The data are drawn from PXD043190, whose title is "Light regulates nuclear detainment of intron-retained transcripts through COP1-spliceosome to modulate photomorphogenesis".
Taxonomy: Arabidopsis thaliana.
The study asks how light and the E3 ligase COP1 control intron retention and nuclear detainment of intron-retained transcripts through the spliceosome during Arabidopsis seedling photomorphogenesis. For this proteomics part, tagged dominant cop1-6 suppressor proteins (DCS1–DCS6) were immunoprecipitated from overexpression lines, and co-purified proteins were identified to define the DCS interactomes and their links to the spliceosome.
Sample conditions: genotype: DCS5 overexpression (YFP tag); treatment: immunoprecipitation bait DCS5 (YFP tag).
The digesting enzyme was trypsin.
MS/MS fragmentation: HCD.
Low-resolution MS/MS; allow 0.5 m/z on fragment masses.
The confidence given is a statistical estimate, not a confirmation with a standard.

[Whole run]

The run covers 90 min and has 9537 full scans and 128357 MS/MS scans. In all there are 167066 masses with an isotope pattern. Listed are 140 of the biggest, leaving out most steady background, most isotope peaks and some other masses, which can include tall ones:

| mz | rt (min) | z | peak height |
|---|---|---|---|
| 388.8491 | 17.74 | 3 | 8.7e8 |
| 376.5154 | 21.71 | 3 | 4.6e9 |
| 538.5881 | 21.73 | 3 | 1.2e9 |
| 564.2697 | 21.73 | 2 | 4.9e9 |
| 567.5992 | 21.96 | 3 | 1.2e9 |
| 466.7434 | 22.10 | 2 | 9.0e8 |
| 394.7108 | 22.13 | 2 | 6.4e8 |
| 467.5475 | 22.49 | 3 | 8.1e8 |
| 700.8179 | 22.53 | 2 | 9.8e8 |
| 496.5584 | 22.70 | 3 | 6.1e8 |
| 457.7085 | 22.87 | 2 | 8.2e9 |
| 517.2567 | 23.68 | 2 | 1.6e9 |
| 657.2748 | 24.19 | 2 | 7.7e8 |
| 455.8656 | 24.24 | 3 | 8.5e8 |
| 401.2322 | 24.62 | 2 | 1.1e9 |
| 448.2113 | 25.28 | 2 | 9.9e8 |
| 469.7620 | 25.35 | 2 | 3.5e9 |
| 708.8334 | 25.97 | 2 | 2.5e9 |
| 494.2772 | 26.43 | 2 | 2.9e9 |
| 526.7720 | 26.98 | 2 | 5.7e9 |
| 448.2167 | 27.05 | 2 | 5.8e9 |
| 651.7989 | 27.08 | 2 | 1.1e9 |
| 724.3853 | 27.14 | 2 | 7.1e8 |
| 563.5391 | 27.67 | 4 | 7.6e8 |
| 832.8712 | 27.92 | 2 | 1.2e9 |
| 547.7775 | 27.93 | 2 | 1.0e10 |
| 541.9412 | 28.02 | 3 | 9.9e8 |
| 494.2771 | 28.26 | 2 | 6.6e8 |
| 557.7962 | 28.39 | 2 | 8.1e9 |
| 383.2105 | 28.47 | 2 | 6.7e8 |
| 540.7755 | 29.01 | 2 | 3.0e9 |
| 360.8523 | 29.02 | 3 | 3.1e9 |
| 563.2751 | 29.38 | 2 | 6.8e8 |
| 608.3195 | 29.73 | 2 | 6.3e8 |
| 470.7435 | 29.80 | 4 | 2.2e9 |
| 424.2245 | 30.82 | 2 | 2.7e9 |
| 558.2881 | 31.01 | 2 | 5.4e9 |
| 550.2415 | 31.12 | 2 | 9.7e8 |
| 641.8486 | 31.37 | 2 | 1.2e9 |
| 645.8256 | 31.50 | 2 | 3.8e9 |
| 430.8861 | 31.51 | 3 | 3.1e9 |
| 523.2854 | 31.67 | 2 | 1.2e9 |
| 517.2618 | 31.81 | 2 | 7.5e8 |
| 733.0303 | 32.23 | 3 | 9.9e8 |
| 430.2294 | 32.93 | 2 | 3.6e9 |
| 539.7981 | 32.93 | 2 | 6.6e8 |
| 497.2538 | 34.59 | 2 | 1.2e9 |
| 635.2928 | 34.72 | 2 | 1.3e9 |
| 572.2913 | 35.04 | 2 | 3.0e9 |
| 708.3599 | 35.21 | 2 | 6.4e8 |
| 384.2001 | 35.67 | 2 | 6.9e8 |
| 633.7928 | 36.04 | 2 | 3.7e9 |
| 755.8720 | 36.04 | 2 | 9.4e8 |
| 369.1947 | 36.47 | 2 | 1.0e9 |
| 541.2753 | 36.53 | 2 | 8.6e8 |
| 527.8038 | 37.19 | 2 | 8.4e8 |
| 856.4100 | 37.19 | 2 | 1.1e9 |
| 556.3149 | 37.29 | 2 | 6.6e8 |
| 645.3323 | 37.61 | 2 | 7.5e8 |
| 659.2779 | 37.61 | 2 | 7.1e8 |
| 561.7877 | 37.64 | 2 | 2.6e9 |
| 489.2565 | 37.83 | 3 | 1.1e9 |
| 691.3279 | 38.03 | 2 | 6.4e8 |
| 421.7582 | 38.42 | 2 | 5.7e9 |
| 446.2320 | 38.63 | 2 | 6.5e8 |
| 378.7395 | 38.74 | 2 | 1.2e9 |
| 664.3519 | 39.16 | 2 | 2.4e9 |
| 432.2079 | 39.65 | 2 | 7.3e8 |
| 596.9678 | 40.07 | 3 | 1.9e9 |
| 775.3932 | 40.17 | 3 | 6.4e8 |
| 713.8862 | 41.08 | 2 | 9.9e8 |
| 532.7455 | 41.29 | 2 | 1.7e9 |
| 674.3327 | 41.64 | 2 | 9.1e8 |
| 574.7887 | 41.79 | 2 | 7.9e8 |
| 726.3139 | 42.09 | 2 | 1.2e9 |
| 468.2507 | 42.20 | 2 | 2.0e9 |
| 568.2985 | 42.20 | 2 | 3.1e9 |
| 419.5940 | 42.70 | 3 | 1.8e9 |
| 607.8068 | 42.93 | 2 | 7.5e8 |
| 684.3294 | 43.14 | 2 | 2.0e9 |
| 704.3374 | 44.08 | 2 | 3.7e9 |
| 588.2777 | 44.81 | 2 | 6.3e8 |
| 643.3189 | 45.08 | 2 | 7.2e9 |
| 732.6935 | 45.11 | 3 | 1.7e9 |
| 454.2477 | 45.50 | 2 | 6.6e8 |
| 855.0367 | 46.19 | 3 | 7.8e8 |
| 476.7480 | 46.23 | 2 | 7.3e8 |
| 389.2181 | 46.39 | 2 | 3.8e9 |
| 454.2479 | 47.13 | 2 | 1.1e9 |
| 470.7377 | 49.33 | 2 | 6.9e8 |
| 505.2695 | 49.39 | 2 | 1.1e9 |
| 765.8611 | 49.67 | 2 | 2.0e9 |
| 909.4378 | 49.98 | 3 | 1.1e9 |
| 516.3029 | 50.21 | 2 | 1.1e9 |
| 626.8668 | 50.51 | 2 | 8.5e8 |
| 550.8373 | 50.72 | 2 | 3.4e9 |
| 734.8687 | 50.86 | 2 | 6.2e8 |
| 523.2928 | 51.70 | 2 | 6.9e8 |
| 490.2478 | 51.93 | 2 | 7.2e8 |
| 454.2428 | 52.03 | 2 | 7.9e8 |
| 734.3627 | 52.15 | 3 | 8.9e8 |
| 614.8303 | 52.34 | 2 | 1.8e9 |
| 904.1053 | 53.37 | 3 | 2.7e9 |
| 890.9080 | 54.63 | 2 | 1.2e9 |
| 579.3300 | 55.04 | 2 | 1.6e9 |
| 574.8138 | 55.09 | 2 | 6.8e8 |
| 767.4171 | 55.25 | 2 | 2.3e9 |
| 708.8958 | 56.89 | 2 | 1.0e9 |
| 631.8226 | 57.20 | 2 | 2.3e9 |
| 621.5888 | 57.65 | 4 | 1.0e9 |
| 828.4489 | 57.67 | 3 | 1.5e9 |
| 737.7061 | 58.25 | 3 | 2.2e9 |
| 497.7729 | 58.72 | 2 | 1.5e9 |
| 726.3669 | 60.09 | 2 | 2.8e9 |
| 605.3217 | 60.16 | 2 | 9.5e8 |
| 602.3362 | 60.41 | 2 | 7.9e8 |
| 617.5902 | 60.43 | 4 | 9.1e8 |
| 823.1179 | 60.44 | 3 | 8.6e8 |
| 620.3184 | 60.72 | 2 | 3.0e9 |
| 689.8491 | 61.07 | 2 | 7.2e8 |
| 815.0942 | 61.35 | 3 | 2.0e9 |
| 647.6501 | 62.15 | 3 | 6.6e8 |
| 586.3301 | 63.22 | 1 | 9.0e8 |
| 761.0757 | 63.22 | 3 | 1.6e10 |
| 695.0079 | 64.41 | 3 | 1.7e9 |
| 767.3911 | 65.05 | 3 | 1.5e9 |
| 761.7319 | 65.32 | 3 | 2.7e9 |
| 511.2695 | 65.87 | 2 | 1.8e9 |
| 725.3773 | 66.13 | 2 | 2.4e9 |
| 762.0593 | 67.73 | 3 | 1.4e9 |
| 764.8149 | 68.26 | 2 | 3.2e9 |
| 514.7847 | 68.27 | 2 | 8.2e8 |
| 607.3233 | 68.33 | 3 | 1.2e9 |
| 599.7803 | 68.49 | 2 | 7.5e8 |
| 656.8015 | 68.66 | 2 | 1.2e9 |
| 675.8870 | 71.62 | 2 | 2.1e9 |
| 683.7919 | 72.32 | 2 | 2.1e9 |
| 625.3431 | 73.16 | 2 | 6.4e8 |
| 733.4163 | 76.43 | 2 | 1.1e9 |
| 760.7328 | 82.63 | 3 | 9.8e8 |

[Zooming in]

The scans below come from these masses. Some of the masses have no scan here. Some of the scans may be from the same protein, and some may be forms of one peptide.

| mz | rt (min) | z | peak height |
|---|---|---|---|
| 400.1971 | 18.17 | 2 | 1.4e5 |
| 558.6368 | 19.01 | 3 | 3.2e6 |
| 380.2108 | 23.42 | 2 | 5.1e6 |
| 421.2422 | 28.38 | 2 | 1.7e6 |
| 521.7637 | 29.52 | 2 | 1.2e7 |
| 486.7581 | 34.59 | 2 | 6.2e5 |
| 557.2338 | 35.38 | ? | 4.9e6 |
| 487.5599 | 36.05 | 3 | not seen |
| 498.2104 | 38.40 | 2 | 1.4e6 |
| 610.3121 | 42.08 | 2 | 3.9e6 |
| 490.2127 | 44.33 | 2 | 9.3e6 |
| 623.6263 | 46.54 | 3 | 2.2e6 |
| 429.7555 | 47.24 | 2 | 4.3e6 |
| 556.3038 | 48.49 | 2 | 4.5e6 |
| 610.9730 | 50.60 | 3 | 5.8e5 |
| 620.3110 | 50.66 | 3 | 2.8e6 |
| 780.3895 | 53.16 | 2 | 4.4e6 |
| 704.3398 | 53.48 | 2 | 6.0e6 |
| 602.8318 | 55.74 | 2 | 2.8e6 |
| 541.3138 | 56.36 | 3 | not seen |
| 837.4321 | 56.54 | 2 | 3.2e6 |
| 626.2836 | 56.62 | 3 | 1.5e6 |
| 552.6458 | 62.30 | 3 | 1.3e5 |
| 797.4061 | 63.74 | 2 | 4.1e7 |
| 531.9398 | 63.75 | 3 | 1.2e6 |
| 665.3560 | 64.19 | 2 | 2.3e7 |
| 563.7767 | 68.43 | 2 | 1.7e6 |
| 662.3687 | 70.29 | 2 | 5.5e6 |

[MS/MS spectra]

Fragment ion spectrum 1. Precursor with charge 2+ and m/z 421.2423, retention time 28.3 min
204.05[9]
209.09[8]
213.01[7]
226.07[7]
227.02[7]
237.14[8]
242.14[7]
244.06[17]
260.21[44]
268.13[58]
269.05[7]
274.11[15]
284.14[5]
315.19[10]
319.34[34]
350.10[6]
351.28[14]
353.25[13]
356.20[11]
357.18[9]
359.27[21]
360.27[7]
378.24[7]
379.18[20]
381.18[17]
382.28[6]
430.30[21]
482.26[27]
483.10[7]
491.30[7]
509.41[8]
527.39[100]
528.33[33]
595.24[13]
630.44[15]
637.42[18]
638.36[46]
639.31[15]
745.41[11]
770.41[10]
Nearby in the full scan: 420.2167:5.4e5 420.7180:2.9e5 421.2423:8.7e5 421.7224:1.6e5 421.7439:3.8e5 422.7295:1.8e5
Ions assigned: 260.21 (y2 +LK), 359.27 (y3 +V), 430.30 (y4 +A), 527.39 (y5 +P), 770.41 (y7 +DQ), 315.19 (b3 +ADQ), 242.14 (y2-H2O), 509.41 (y5-H2O), 637.42 (y6-H2O), 638.36 (y6-NH3), 360.27 (y3 13C), 528.33 (y5 13C), 639.31 (y6-NH3 13C)
Candidate: ADQPAVLK
Certainty: confident
Source protein: F14L17.11 protein (F14L17.11, Q9M9S8)

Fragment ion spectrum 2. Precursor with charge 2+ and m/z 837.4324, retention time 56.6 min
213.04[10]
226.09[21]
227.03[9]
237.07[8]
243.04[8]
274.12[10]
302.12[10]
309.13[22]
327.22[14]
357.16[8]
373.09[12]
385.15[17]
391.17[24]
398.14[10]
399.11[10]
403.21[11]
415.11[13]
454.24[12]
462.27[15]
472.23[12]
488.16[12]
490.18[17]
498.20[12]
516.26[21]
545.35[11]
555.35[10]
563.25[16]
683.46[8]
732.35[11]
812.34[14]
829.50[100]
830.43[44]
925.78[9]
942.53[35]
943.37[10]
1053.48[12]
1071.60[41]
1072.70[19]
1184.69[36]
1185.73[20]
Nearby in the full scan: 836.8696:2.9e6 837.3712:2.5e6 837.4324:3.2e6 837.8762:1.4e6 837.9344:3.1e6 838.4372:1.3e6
Ions assigned: 829.50 (y7), 942.53 (y8 +L), 1071.60 (y9 +E), 1184.69 (y10 +I), 391.17 (b4), 490.18 (b5 +V), 373.09 (b4-H2O), 472.23 (b5-H2O), 462.27 (a5), 732.35 (b7 or y6), 830.43 (y7 13C), 943.37 (y8 13C), 1072.70 (y9 13C), 1185.73 (y10 13C)
Candidate: STSDVIELPTQDQLK
Certainty: probable
Source protein: Protein HHL1, chloroplastic (HHL1, Q8LDL0)

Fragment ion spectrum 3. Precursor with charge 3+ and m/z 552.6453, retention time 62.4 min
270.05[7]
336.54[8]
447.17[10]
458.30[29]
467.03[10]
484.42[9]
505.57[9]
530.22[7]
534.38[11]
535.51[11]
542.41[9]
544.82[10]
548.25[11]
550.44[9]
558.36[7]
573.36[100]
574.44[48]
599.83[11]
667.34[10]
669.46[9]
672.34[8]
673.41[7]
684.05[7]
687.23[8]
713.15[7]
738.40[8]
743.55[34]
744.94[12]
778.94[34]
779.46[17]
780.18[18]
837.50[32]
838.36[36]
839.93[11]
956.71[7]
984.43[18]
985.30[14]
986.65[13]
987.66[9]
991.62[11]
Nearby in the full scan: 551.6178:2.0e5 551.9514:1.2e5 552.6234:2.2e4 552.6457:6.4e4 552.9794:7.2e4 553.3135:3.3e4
Ions assigned: 458.30 (y4), 573.36 (y5 +N[Deamidated]), 672.34 (y6 +V), 991.62 (y9 +GDF), 687.23 (y13++), 743.55 (y14++ +L), 778.94 (y15++ +A), 837.50 (b9), 984.43 (b10 +F), 542.41 (b11++ +V), 599.83 (b12++ or y12-H2O++), 574.44 (y5 13C), 985.30 (b10 13C)
Candidate: VALRPGAGDFVN[Deamidated]GILR
Certainty: confident
Source protein: SAM-dependent MTase RsmB/NOP-type domain-containing protein (Q9LK54)

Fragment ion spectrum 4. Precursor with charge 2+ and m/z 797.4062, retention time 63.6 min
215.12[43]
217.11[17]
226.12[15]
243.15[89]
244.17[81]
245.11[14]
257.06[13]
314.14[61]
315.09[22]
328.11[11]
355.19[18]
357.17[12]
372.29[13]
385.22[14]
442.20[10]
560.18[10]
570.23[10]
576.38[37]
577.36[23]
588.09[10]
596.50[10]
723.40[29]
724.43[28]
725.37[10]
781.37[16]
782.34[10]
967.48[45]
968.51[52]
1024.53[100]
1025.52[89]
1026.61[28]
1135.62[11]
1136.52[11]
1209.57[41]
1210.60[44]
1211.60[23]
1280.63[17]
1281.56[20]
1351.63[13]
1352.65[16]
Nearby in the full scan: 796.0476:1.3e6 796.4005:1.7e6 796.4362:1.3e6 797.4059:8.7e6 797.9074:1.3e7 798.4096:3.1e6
Ions assigned: 372.29 (y3 +QPK), 576.38 (y5 +GF), 723.40 (y6 +F), 967.48 (y8 +PF), 1024.53 (y9 +G), 1209.57 (y11 +GQ), 1280.63 (y12 +A), 1351.63 (y13 +A), 243.15 (b2 +LE), 314.14 (b3 +A), 385.22 (b4 +A), 442.20 (b5 +G), 570.23 (b6 +Q), 226.12 (y2-H2O), 355.19 (y3-NH3), 1135.62 (y10-NH3), 215.12 (a2), 357.17 (a4)
Candidate: LEAAGQGPFFGFQPK
Certainty: confident
Source protein: Light-harvesting complex-like protein OHP2, chloroplastic (OHP2, Q9FEC1)

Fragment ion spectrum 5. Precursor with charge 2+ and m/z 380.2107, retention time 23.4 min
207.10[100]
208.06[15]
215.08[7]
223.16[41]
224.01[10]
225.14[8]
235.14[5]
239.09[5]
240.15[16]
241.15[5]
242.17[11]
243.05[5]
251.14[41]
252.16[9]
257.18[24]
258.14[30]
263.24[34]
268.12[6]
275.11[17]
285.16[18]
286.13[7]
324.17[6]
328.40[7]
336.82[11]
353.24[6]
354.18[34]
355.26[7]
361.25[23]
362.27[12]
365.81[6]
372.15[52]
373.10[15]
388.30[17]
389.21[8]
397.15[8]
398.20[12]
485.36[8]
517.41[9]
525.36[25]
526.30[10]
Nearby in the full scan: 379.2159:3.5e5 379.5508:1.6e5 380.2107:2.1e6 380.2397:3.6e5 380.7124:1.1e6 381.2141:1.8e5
Ions assigned: no assignments
Candidate: unassigned

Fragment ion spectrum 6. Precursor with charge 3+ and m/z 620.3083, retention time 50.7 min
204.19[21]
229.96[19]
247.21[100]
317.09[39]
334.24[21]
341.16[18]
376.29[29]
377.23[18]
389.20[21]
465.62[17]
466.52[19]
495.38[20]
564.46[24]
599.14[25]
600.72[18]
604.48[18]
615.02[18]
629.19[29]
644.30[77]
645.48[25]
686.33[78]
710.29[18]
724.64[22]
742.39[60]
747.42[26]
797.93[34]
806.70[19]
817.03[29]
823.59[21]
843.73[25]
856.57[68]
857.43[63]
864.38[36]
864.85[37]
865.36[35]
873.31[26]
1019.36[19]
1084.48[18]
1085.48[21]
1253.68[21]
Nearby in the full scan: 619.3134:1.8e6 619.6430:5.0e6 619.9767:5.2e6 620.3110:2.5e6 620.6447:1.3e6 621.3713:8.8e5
Ions assigned: 204.19 (y2 +GK), 317.09 (y3 +L), 644.30 (y6 +PET), 856.57 (y8 +PD), 1085.48 (y10 +TK), 686.33 (y13++ +GDI), 742.39 (y14++ +I), 495.38 (y14+++), 864.85 (y16++ +DE), 247.21 (b2 +MD), 376.29 (b3 +E), 645.48 (y6 13C)
Candidate: MDEIGDITKPDPETLGK
Certainty: confident
Source protein: Omega-hydroxypalmitate O-feruloyl transferase (HHT1, Q94CD1)

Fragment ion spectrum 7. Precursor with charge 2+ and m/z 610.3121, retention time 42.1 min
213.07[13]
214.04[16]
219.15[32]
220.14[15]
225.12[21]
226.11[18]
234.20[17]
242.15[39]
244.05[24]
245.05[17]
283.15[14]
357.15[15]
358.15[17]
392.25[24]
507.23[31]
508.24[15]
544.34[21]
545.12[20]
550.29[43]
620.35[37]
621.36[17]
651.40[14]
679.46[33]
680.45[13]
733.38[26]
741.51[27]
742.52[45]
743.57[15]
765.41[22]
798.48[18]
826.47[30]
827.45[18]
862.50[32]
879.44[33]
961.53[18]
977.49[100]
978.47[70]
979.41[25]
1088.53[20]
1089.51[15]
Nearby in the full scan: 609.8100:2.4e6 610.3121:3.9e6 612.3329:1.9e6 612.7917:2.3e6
Ions assigned: 234.20 (y2 +SK), 392.25 (y4 +SA), 507.23 (y5 +D), 620.35 (y6 +L), 733.38 (y7 +L), 862.50 (y8 +E), 977.49 (y9 +D), 242.15 (b2 +LQ), 357.15 (b3 +D), 827.45 (b7), 1088.53 (y10-NH3), 544.34 (y10-H2O++), 225.12 (b2-NH3), 214.04 (a2), 621.36 (y6 13C), 978.47 (y9 13C), 1089.51 (y10-NH3 13C)
Candidate: LQDELLDSASK via the M+1 peak
Certainty: probable
Source protein: SAM-dependent MTase RsmB/NOP-type domain-containing protein (Q9LK54)

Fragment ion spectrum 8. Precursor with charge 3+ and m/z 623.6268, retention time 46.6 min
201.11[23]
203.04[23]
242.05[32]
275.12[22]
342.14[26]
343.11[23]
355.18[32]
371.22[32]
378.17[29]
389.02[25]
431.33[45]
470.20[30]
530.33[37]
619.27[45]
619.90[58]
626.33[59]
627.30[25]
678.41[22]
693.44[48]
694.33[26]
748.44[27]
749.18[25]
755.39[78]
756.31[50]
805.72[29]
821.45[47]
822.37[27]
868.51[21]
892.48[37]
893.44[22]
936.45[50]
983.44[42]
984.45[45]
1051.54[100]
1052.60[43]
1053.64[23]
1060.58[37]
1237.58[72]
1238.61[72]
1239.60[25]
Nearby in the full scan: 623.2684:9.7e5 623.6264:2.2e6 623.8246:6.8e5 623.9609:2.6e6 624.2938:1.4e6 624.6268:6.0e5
Ions assigned: 275.12 (y2 +KK), 431.33 (y4 +GV), 530.33 (y5 +V), 693.44 (y6 +Y), 821.45 (y8 +GA), 936.45 (y9 +D), 1051.54 (y10 +D), 1237.58 (y11 +W), 619.27 (y11++), 805.72 (y15++), 242.05 (b3-H2O), 694.33 (y6 13C), 822.37 (y8 13C), 1052.60 (y10 13C)
Candidate: GSDDGTVWDDGAYVGVKK
Certainty: confident
Source protein: PYK10-binding protein 1 (PBP1, O04314)

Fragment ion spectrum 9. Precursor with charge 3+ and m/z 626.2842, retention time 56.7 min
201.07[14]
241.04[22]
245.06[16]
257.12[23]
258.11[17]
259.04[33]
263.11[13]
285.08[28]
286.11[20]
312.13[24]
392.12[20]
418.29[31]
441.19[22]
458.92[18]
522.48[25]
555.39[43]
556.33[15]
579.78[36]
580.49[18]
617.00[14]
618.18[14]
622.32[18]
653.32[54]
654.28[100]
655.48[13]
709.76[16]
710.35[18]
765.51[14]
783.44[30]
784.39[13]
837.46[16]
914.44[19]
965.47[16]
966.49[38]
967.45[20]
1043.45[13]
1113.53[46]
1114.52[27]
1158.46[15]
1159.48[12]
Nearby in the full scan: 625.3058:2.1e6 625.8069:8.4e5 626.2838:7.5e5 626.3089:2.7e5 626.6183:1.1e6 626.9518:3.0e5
Ions assigned: 418.29 (y4), 555.39 (y5 +H), 654.28 (y6 +V), 783.44 (y7 +E), 392.12 (y7++), 914.44 (y8 +M), 1043.45 (y9 +E), 522.48 (y9++), 1158.46 (y10 +D), 579.78 (y10++), 653.32 (y11++ +F), 709.76 (y12++ +I), 201.07 (b2 +EA), 245.06 (y2-NH3), 312.13 (b3-H2O), 441.19 (b4-H2O), 765.51 (y7-H2O or y13-H2O++), 556.33 (y5 13C), 784.39 (y7 13C), 1159.48 (y10 13C)
Candidate: EAEEIFDEMEVHGVSR
Certainty: confident
Source protein: Pentatricopeptide repeat-containing protein At3g53700, chloroplastic (MEE40, Q9LFF1)

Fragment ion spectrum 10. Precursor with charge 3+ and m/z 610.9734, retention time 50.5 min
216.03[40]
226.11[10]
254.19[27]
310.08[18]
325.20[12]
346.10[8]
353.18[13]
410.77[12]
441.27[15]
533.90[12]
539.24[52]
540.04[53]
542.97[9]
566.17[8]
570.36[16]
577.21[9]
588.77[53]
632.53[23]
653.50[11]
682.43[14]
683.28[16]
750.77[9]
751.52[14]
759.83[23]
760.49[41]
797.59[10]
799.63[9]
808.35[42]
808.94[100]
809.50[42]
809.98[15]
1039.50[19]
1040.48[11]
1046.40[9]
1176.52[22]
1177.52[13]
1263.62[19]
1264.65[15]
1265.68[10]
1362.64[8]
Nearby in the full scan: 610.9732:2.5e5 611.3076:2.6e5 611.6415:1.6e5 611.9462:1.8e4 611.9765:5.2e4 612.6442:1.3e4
Ions assigned: 310.08 (y2 +YK), 441.27 (y3 +M), 570.36 (y4 +E), 683.28 (y5 +L), 1039.50 (y8 +NEI), 1176.52 (y9 +H), 588.77 (y9++), 1263.62 (y10 +S), 632.53 (y10++), 1362.64 (y11 +V), 759.83 (y13++ +GV), 808.35 (y14++ +P), 539.24 (y14+++), 577.21 (y15+++ +N), 216.03 (b2 +TN), 353.18 (b4-NH3), 1040.48 (y8 13C), 1177.52 (y9 13C), 1264.65 (y10 13C)
Candidate: TNPGVVSHNEILEMYK
Certainty: confident
Source protein: Trifunctional UDP-glucose 4,6-dehydratase/UDP-4-keto-6-deoxy-D-glucose 3,5-epimerase/UDP-4-keto-L-rhamnose-reductase RHM3 (RHM3, Q9LH76) (or a close relative)

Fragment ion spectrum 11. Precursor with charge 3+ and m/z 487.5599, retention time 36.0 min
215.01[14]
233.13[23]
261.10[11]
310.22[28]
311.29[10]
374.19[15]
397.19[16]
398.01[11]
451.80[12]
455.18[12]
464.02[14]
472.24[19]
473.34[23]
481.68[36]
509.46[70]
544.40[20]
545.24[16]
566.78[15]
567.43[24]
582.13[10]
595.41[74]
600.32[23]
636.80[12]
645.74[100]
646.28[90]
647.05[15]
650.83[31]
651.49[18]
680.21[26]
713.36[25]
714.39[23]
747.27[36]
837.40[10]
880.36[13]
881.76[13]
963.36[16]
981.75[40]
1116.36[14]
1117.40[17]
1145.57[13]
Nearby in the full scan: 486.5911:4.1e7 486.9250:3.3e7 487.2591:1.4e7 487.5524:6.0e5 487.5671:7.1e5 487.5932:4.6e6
Ions assigned: 310.22 (y2 +YK), 397.19 (y3 +S), 544.40 (y4 +F), 451.80 (y7++ +RSD), 509.46 (y8++ +D), 566.78 (y9++ +D), 595.41 (y10++ +G), 645.74 (y11++ +T), 636.80 (y11-H2O++), 481.68 (p-H2O+++)
Candidate: GLTGDDRSDFSYK
Certainty: confident
Source protein: F14L17.11 protein (F14L17.11, Q9M9S8)

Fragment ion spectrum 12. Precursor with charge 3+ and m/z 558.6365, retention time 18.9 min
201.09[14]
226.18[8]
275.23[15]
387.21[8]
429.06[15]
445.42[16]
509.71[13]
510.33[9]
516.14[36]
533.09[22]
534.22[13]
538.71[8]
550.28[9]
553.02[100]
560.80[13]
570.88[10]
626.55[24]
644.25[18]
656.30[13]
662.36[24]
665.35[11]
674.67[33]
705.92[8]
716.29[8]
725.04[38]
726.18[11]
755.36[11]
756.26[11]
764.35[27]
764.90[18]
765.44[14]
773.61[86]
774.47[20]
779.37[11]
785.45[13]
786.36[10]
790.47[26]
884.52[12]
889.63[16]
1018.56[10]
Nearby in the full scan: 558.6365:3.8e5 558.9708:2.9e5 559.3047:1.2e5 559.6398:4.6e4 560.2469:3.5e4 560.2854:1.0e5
Ions assigned: 275.23 (y2 +KK), 662.36 (y5 +EEE), 790.47 (y6 +K), 889.63 (y7 +V), 445.42 (y7++), 1018.56 (y8 +E), 509.71 (y8++), 674.67 (y11++ +TEV), 725.04 (y12++ +T), 773.61 (y13++ +P), 516.14 (y13+++), 226.18 (b2 +KP), 656.30 (b6), 785.45 (b7 +E), 884.52 (b8 +V), 387.21 (y3-NH3), 665.35 (y11-H2O++), 764.35 (b13++ or y13-H2O++), 553.02 (p-H2O+++)
Candidate: KPTTEVEVKEEEKK
Certainty: confident
Source protein: Dehydrin ERD14 (ERD14, P42763)

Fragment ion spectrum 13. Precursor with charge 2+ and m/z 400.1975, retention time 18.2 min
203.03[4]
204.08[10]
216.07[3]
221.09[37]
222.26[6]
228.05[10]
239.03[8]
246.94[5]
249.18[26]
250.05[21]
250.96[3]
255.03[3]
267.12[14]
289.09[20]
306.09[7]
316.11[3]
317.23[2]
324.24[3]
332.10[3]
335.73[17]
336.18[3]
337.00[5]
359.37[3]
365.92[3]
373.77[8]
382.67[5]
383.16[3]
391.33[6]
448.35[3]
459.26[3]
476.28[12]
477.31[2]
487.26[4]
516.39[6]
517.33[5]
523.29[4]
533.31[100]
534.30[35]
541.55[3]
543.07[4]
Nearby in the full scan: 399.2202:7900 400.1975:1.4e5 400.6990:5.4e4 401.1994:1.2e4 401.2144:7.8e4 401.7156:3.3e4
Ions assigned: 476.28 (y4), 533.31 (y5 +G), 335.73 (y6++ +H), 267.12 (b2 +EH), 324.24 (b3 +G), 289.09 (y2-NH3), 459.26 (y4-NH3), 249.18 (b2-H2O), 239.03 (a2), 477.31 (y4 13C), 534.30 (y5 13C)
Candidate: EHGGIMR
Certainty: probable
Source protein: NADH dehydrogenase [ubiquinone] 1 alpha subcomplex subunit 9, mitochondrial (At2g20360, Q9SK66)

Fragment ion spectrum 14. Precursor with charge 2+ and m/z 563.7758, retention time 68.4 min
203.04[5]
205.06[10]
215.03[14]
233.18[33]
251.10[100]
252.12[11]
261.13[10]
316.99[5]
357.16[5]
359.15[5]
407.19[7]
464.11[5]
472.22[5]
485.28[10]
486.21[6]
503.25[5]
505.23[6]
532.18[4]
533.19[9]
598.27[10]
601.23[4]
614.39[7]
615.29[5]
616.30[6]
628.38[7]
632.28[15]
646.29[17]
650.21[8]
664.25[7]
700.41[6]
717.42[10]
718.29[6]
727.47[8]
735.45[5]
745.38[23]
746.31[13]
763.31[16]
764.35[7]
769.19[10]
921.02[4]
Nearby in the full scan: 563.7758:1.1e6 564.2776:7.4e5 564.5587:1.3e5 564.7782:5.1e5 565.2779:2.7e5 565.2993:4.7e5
Ions assigned: 251.10 (y2 +TM), 261.13 (b2 +IF), 664.25 (b7), 763.31 (b8 +V), 532.18 (y5-H2O), 646.29 (b7-H2O), 745.38 (b8-H2O), 233.18 (a2), 746.31 (b8-H2O 13C), 764.35 (b8 13C)
Candidate: IFGSDGSVITM
Certainty: probable
Source protein: PYK10-binding protein 1 (PBP1, O04314) (or a close relative)

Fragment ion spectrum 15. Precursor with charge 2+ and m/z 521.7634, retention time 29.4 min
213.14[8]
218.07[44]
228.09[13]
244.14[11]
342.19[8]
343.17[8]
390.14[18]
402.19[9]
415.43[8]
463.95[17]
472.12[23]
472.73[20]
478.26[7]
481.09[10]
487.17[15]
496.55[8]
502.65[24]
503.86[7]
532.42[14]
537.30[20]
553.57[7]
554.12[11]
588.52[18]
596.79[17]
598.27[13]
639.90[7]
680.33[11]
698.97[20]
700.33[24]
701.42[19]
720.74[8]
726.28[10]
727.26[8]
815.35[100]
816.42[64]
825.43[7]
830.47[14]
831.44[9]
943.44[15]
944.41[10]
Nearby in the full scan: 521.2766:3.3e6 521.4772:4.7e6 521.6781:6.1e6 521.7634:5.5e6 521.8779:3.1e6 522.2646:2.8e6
Ions assigned: 218.07 (y2 +AK), 390.14 (y4 +GD), 537.30 (y5 +F), 700.33 (y6 +Y), 815.35 (y7 +D), 943.44 (y8 +K), 472.12 (y8++), 228.09 (b2 +VK), 343.17 (b3 +D), 825.43 (b7), 478.26 (a4), 816.42 (y7 13C), 944.41 (y8 13C)
Candidate: VKDYFGDAK
Certainty: confident
Source protein: Protein HHL1, chloroplastic (HHL1, Q8LDL0)

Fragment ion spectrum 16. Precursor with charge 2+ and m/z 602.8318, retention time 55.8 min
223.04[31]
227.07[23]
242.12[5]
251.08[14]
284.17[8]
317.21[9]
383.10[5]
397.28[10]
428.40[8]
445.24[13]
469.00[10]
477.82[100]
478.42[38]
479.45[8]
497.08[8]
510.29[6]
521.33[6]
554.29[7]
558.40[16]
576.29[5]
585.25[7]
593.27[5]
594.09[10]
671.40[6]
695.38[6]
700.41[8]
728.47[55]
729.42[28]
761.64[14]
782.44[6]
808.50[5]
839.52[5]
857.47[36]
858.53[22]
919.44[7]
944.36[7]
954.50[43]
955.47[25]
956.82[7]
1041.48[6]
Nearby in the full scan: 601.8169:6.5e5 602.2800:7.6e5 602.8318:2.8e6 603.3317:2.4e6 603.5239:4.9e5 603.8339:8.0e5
Ions assigned: 317.21 (y3 +GIK), 445.24 (y4 +Q), 558.40 (y5 +I), 671.40 (y6 +I), 728.47 (y7 +G), 857.47 (y8 +E), 954.50 (y9 +P), 477.82 (y9++), 521.33 (y10++ +S), 251.08 (b2 +YS), 242.12 (y2-H2O), 839.52 (y8-H2O), 469.00 (y9-H2O++), 223.04 (a2), 594.09 (p-H2O++), 729.42 (y7 13C), 858.53 (y8 13C), 955.47 (y9 13C)
Candidate: YSPEGIIQGIK
Certainty: confident
Source protein: PYK10-binding protein 1 (PBP1, O04314)

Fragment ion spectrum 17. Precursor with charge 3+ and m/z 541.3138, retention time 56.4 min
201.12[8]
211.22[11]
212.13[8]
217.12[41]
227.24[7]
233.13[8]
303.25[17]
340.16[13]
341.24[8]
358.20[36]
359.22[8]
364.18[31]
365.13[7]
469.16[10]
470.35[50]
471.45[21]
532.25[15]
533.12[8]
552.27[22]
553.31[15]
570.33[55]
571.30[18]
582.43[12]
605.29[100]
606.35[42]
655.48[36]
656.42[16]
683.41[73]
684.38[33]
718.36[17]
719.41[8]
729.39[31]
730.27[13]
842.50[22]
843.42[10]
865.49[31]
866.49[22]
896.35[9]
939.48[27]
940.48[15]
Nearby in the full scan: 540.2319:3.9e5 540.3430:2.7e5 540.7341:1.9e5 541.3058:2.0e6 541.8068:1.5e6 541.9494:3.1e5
Ions assigned: 358.20 (y3 +PNK), 729.39 (y6 +EEL), 842.50 (y7 +L), 939.48 (y8 +P), 470.35 (y8++), 683.41 (b6), 340.16 (y3-H2O), 552.27 (b5-H2O), 570.33 (b5 or y10++), 359.22 (y3 13C), 684.38 (b6 13C), 730.27 (y6 13C), 843.42 (y7 13C), 940.48 (y8 13C)
Candidate: NRVISIPLEELPNK
Certainty: probable
Source protein: Calcium sensing receptor, chloroplastic (CAS, Q9FN48)

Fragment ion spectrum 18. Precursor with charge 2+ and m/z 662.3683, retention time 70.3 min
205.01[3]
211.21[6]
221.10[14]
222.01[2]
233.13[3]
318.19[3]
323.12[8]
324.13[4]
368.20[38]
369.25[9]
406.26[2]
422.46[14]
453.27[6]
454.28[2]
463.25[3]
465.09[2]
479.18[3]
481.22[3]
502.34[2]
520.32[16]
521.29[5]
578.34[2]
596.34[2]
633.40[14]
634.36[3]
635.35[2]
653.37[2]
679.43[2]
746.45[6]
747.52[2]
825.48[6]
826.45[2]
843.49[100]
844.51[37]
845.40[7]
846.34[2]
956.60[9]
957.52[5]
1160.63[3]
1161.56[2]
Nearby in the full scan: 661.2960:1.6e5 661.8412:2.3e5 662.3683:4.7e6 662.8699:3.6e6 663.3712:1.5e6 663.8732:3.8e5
Ions assigned: 406.26 (y4), 520.32 (y6 +GG), 633.40 (y7 +I), 746.45 (y8 +L), 843.49 (y9 +P), 422.46 (y9++), 956.60 (y10 +L), 221.10 (b2 +YG), 368.20 (b3 +F), 481.22 (b4 +L), 578.34 (b5 +P), 502.34 (y6-H2O), 825.48 (y9-H2O), 453.27 (a4), 653.37 (p-H2O++), 369.25 (b3 13C), 521.29 (y6 13C), 634.36 (y7 13C), 747.52 (y8 13C), 844.51 (y9 13C)
Candidate: YGFLPLIGGGTTK
Certainty: confident
Source protein: NADH dehydrogenase [ubiquinone] 1 alpha subcomplex subunit 9, mitochondrial (At2g20360, Q9SK66)

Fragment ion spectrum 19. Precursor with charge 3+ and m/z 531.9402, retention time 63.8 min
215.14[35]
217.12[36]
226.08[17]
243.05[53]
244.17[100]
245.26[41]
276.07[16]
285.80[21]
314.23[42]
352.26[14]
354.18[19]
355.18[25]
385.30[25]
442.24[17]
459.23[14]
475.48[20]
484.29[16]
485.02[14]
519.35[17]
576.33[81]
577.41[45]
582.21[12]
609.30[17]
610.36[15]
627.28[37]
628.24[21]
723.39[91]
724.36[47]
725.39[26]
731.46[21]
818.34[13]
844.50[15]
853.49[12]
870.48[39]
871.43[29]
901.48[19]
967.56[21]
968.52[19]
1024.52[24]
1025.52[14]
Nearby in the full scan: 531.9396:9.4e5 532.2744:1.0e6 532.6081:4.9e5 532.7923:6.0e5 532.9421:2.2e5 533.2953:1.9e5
The same neutral mass as scan 4, in a different charge state and at about the same time. Shared peaks include that scan's b2, b4, b5, y5, y6, y8 and y9.
Ions assigned: 244.17 (y2 +PK), 519.35 (y4 +FQ), 576.33 (y5 +G), 723.39 (y6 +F), 870.48 (y7 +F), 967.56 (y8 +P), 484.29 (y8++), 1024.52 (y9 +G), 243.05 (b2 +LE), 385.30 (b4 +AA), 442.24 (b5 +G), 285.80 (b6++ +Q), 627.28 (b7 +G), 355.18 (y3-NH3), 609.30 (b7-H2O), 215.14 (a2), 226.08 (y2-H2O or b2-NH3), 314.23 (b7++ or b3), 1025.52 (y9 13C)
Candidate: LEAAGQGPFFGFQPK
Certainty: confident
Source protein: Light-harvesting complex-like protein OHP2, chloroplastic (OHP2, Q9FEC1)

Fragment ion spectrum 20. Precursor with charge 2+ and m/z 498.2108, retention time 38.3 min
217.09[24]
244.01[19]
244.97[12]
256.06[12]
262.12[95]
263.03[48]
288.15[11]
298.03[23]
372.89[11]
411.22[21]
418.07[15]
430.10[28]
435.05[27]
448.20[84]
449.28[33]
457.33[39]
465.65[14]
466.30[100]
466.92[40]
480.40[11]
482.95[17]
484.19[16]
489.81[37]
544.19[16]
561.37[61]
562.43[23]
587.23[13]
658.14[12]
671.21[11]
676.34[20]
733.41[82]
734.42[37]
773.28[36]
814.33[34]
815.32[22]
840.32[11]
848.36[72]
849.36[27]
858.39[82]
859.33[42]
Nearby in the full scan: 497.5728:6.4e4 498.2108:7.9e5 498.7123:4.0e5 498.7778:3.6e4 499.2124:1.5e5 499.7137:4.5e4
Ions assigned: 262.12 (y2 +DK), 448.20 (y3 +W), 561.37 (y4 +L), 676.34 (y5 +D), 733.41 (y6 +G), 848.36 (y7 +D), 435.05 (b4), 449.28 (y3 13C), 562.43 (y4 13C), 734.42 (y6 13C)
Candidate: M[Oxidation]DGDLWDK
Certainty: confident
Source protein: Clathrin heavy chain 2 (CHC2, Q0WLB5)

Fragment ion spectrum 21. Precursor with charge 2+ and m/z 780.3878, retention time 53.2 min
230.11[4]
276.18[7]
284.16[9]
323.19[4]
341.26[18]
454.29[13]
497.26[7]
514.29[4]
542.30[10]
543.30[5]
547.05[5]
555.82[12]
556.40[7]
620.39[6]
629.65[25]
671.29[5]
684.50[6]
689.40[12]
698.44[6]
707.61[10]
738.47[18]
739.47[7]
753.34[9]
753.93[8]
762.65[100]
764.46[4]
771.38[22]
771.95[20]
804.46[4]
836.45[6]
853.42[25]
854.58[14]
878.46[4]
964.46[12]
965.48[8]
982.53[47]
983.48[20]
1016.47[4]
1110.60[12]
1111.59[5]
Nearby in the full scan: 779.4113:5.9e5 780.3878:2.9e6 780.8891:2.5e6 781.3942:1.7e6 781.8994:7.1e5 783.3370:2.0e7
Ions assigned: 982.53 (y8), 556.40 (y9++ +E), 964.46 (y8-H2O), 284.16 (b3-NH3), 983.48 (y8 13C)
Candidate: DGKFEIREHGTNR via the M+1 peak
Certainty: unlikely

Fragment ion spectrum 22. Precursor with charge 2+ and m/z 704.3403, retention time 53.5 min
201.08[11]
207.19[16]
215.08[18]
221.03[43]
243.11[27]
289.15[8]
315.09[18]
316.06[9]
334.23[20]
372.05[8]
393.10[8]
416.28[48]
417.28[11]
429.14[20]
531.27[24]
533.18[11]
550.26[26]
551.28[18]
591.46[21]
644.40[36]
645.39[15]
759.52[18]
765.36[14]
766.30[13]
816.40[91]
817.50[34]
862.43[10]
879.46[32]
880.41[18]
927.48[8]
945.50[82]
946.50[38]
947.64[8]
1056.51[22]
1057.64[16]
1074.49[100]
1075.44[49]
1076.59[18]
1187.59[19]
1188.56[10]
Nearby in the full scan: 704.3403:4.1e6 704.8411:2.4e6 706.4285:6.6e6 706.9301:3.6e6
Ions assigned: 416.28 (y4), 531.27 (y5 +D), 644.40 (y6 +L), 759.52 (y7 +D), 816.40 (y8 +G), 945.50 (y9 +E), 1074.49 (y10 +E), 1187.59 (y11 +I), 221.03 (b2 +GY), 334.23 (b3 +I), 927.48 (y9-H2O), 1056.51 (y10-H2O), 417.28 (y4 13C), 645.39 (y6 13C), 817.50 (y8 13C), 946.50 (y9 13C), 1057.64 (y10-H2O 13C), 1075.44 (y10 13C), 1188.56 (y11 13C)
Candidate: GYIEEGDLDGALR
Certainty: confident
Source protein: Pentatricopeptide repeat-containing protein At3g53700, chloroplastic (MEE40, Q9LFF1)

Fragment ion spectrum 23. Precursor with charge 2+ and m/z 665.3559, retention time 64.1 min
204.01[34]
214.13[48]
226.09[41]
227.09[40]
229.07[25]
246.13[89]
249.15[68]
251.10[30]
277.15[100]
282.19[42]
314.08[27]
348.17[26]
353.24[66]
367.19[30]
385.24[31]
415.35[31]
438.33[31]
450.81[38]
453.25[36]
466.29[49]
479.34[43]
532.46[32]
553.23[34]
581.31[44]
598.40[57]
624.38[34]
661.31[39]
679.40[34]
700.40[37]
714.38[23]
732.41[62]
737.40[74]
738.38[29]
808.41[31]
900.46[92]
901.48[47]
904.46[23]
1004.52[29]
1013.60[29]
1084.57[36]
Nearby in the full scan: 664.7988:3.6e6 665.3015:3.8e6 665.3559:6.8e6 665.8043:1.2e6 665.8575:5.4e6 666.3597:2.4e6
Ions assigned: 246.13 (y2 +LN), 598.40 (y6), 277.15 (b2 +LY), 348.17 (b3 +A), 661.31 (b6 +PES), 732.41 (b7 +A), 900.46 (b9 +PA), 1013.60 (b10 +L), 1084.57 (b11 +A), 229.07 (y2-NH3), 714.38 (b7-H2O), 249.15 (a2), 901.48 (b9 13C)
Candidate: LYAPESAPALALN
Certainty: confident
Source protein: Photosystem I reaction center subunit III, chloroplastic (PSAF, Q9SHE8)

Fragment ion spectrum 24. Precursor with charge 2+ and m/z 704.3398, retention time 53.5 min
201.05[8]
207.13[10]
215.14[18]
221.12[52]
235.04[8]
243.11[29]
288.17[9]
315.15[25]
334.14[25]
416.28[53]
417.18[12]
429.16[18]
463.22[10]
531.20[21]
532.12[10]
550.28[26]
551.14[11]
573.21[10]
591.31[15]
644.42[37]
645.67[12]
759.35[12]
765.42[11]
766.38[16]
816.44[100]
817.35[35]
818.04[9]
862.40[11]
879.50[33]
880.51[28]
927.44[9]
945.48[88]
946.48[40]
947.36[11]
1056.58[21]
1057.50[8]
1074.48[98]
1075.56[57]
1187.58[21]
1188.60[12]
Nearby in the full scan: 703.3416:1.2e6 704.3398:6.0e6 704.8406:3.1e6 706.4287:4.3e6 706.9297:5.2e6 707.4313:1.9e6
The same precursor as scan 22 and at about the same time. Recurring here: scan 22's y4, y5, y6, y7, y8, y9, y10 and y11.
Ions assigned: 288.17 (y2 +LR), 416.28 (y4 +GA), 531.20 (y5 +D), 644.42 (y6 +L), 759.35 (y7 +D), 816.44 (y8 +G), 945.48 (y9 +E), 1074.48 (y10 +E), 1187.58 (y11 +I), 221.12 (b2 +GY), 334.14 (b3 +I), 463.22 (b4 +E), 927.44 (y9-H2O), 1056.58 (y10-H2O), 417.18 (y4 13C), 817.35 (y8 13C), 946.48 (y9 13C), 1075.56 (y10 13C), 1188.60 (y11 13C)
Candidate: GYIEEGDLDGALR
Certainty: confident
Source protein: Pentatricopeptide repeat-containing protein At3g53700, chloroplastic (MEE40, Q9LFF1)

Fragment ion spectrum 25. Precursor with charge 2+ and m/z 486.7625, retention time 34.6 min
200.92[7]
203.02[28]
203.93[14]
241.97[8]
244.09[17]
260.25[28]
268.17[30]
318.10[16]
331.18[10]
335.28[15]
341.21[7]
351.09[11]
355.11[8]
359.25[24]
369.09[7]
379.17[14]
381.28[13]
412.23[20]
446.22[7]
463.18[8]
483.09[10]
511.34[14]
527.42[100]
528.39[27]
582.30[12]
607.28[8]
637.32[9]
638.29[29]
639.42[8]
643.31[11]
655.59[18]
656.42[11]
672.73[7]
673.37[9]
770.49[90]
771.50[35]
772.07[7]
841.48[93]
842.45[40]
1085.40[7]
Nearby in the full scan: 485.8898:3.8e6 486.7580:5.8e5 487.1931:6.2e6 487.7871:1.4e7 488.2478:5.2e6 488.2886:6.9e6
Against scan 1, the neutral mass is about 131.04 Da heavier. Shared peaks include scan 1's y2, y3, y5 and y7. Shifted by that mass: scan 1's b3 to 446.22 (b4 here).
Ions assigned: 260.25 (y2 +LK), 359.25 (y3 +V), 527.42 (y5 +PA), 655.59 (y6 +Q), 770.49 (y7 +D), 841.48 (y8 +A), 203.02 (b2 +MA), 318.10 (b3 +D), 446.22 (b4 +Q), 341.21 (y3-H2O), 412.23 (y8-H2O++ or y4-H2O), 528.39 (y5 13C), 771.50 (y7 13C), 842.45 (y8 13C)
Candidate: MADQPAVLK
Certainty: confident
Source protein: F14L17.11 protein (F14L17.11, Q9M9S8)

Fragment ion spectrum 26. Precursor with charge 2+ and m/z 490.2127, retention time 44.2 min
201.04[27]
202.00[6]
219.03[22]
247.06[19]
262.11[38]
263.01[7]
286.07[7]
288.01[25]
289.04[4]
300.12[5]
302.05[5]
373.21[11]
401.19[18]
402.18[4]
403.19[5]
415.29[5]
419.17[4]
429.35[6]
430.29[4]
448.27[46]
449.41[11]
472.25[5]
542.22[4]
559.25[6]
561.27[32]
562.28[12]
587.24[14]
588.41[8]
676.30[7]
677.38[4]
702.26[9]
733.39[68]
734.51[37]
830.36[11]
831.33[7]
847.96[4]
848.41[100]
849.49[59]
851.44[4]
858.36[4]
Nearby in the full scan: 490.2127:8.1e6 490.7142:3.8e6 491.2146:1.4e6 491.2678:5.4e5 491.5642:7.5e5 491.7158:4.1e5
Compared with scan 20, this peptide measures about 16.00 Da lighter. Shared peaks include scan 20's y2, y3, y4, y5, y6 and y7. Shifted by that mass: that scan's b4 to 419.17.
Ions assigned: 262.11 (y2 +DK), 448.27 (y3 +W), 561.27 (y4 +L), 676.30 (y5 +D), 733.39 (y6 +G), 848.41 (y7 +D), 247.06 (b2 +MD), 419.17 (b4 +GD), 830.36 (y7-H2O), 286.07 (b3-H2O), 401.19 (b4-H2O), 219.03 (a2), 402.18 (b4-H2O 13C), 449.41 (y3 13C), 562.28 (y4 13C), 677.38 (y5 13C), 734.51 (y6 13C), 849.49 (y7 13C)
Candidate: MDGDLWDK
Certainty: confident
Source protein: Clathrin heavy chain 2 (CHC2, Q0WLB5)

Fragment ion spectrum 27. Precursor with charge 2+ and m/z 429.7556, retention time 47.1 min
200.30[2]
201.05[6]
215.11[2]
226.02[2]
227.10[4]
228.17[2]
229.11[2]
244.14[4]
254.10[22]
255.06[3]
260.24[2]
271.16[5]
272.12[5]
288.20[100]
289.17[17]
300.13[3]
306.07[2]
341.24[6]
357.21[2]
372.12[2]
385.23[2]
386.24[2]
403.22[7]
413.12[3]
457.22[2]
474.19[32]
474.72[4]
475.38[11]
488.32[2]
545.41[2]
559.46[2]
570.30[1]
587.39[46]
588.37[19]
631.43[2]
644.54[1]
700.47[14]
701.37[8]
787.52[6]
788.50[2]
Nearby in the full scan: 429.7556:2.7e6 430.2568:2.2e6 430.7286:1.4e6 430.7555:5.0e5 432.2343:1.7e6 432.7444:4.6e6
Ions assigned: 288.20 (y2 +IR), 403.22 (y3 +D), 474.19 (y4 +A), 587.39 (y5 +I), 700.47 (y6 +L), 787.52 (y7 +S), 272.12 (b3 +ASL), 271.16 (y2-NH3), 386.24 (y3-NH3), 254.10 (b3-H2O), 244.14 (a3), 588.37 (y5 13C), 701.37 (y6 13C), 788.50 (y7 13C)
Candidate: ASLIADIR
Certainty: confident
Source protein: Trifunctional UDP-glucose 4,6-dehydratase/UDP-4-keto-6-deoxy-D-glucose 3,5-epimerase/UDP-4-keto-L-rhamnose-reductase RHM3 (RHM3, Q9LH76)

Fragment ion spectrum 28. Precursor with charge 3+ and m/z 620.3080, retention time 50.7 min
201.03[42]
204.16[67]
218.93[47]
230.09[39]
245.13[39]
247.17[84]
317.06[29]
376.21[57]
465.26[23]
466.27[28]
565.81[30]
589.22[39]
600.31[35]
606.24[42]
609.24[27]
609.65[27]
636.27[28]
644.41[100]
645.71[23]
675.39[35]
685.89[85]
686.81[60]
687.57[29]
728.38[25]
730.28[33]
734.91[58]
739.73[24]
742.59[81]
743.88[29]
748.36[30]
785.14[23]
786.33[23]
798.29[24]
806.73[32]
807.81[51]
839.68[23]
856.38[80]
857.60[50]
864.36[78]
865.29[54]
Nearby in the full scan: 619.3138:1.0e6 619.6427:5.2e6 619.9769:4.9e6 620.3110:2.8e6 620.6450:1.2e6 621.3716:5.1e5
The same precursor as scan 6 and at about the same time. The peaks in common include that scan's b2, b3, y2, y6, y13++, y14++ and y16++.
Ions assigned: 204.16 (y2 +GK), 644.41 (y6), 600.31 (y11++), 685.89 (y13++ +GD), 742.59 (y14++ +I), 864.36 (y16++ +DE), 247.17 (b2 +MD), 376.21 (b3 +E)
Candidate: MDEIGDITKPDPETLGK
Certainty: confident
Source protein: Omega-hydroxypalmitate O-feruloyl transferase (HHT1, Q94CD1)

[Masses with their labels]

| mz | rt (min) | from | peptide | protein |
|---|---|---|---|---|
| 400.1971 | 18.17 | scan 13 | EHGGIMR | At2g20360 |
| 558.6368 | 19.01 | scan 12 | KPTTEVEVKEEEKK | ERD14 |
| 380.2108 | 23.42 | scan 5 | unknown | - |
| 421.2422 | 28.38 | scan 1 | ADQPAVLK | F14L17.11 |
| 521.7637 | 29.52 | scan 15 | VKDYFGDAK | HHL1 |
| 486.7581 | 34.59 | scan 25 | MADQPAVLK | F14L17.11 |
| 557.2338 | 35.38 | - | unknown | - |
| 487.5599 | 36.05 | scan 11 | GLTGDDRSDFSYK | F14L17.11 |
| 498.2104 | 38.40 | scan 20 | M[Oxidation]DGDLWDK | CHC2 |
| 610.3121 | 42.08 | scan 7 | LQDELLDSASK via the M+1 peak | SAM-dependent MTase RsmB/NOP-type domain-containing protein (Q9LK54) |
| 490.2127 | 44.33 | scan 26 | MDGDLWDK | CHC2 |
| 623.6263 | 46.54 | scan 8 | GSDDGTVWDDGAYVGVKK | PBP1 |
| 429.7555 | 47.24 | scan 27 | ASLIADIR | RHM3 |
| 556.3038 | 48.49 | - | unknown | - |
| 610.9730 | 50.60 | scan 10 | TNPGVVSHNEILEMYK | RHM3 (or a close relative) |
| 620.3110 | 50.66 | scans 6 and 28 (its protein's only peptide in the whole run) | MDEIGDITKPDPETLGK | HHT1 (rests on one peptide) |
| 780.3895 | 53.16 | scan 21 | DGKFEIREHGTNR via the M+1 peak (only a guess) | - |
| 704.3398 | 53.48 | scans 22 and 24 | GYIEEGDLDGALR | MEE40 |
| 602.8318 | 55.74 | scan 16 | YSPEGIIQGIK | PBP1 |
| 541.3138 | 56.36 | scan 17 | NRVISIPLEELPNK | CAS |
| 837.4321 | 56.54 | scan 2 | STSDVIELPTQDQLK | HHL1 |
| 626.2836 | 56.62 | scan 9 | EAEEIFDEMEVHGVSR | MEE40 |
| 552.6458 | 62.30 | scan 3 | VALRPGAGDFVN[Deamidated]GILR | SAM-dependent MTase RsmB/NOP-type domain-containing protein (Q9LK54) |
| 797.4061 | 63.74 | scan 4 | LEAAGQGPFFGFQPK | OHP2 |
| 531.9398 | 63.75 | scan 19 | LEAAGQGPFFGFQPK | OHP2 |
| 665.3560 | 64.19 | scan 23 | LYAPESAPALALN | PSAF |
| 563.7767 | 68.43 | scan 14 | IFGSDGSVITM | PBP1 (or a close relative) |
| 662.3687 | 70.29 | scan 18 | YGFLPLIGGGTTK | At2g20360 |

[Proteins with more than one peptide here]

- Scans 1, 11 and 25: 3 peptides of F14L17.11 protein (F14L17.11, Q9M9S8). These scans cover residues 358-370 and 416-424 of its 431 residues.
- Scans 2 and 15: 2 peptides of Protein HHL1, chloroplastic (HHL1, Q8LDL0). These scans cover residues 176-190 and 196-204 of its 231 residues.
- Scans 3 and 7: 2 peptides of SAM-dependent MTase RsmB/NOP-type domain-containing protein (Q9LK54). These scans cover residues 186-201 and 446-456 of its 531 residues.
- Scans 8, 14 and 16: 3 peptides of PYK10-binding protein 1 (PBP1, O04314). These scans cover residues 84-94, 159-176 and 235-245 of its 298 residues. 1 of the peptides could also come from a close relative.
- Scans 9, 22 and 24: 2 peptides of Pentatricopeptide repeat-containing protein At3g53700, chloroplastic (MEE40, Q9LFF1). These scans cover residues 233-245 and 488-503 of its 754 residues.
- Scans 10 and 27: 2 peptides of Trifunctional UDP-glucose 4,6-dehydratase/UDP-4-keto-6-deoxy-D-glucose 3,5-epimerase/UDP-4-keto-L-rhamnose-reductase RHM3 (RHM3, Q9LH76). These scans cover residues 417-424 and 589-604 of its 664 residues. 1 of the peptides could also come from a close relative.
- Scans 13 and 18: 2 peptides of NADH dehydrogenase [ubiquinone] 1 alpha subcomplex subunit 9, mitochondrial (At2g20360, Q9SK66). These scans cover residues 173-179 and 240-252 of its 402 residues.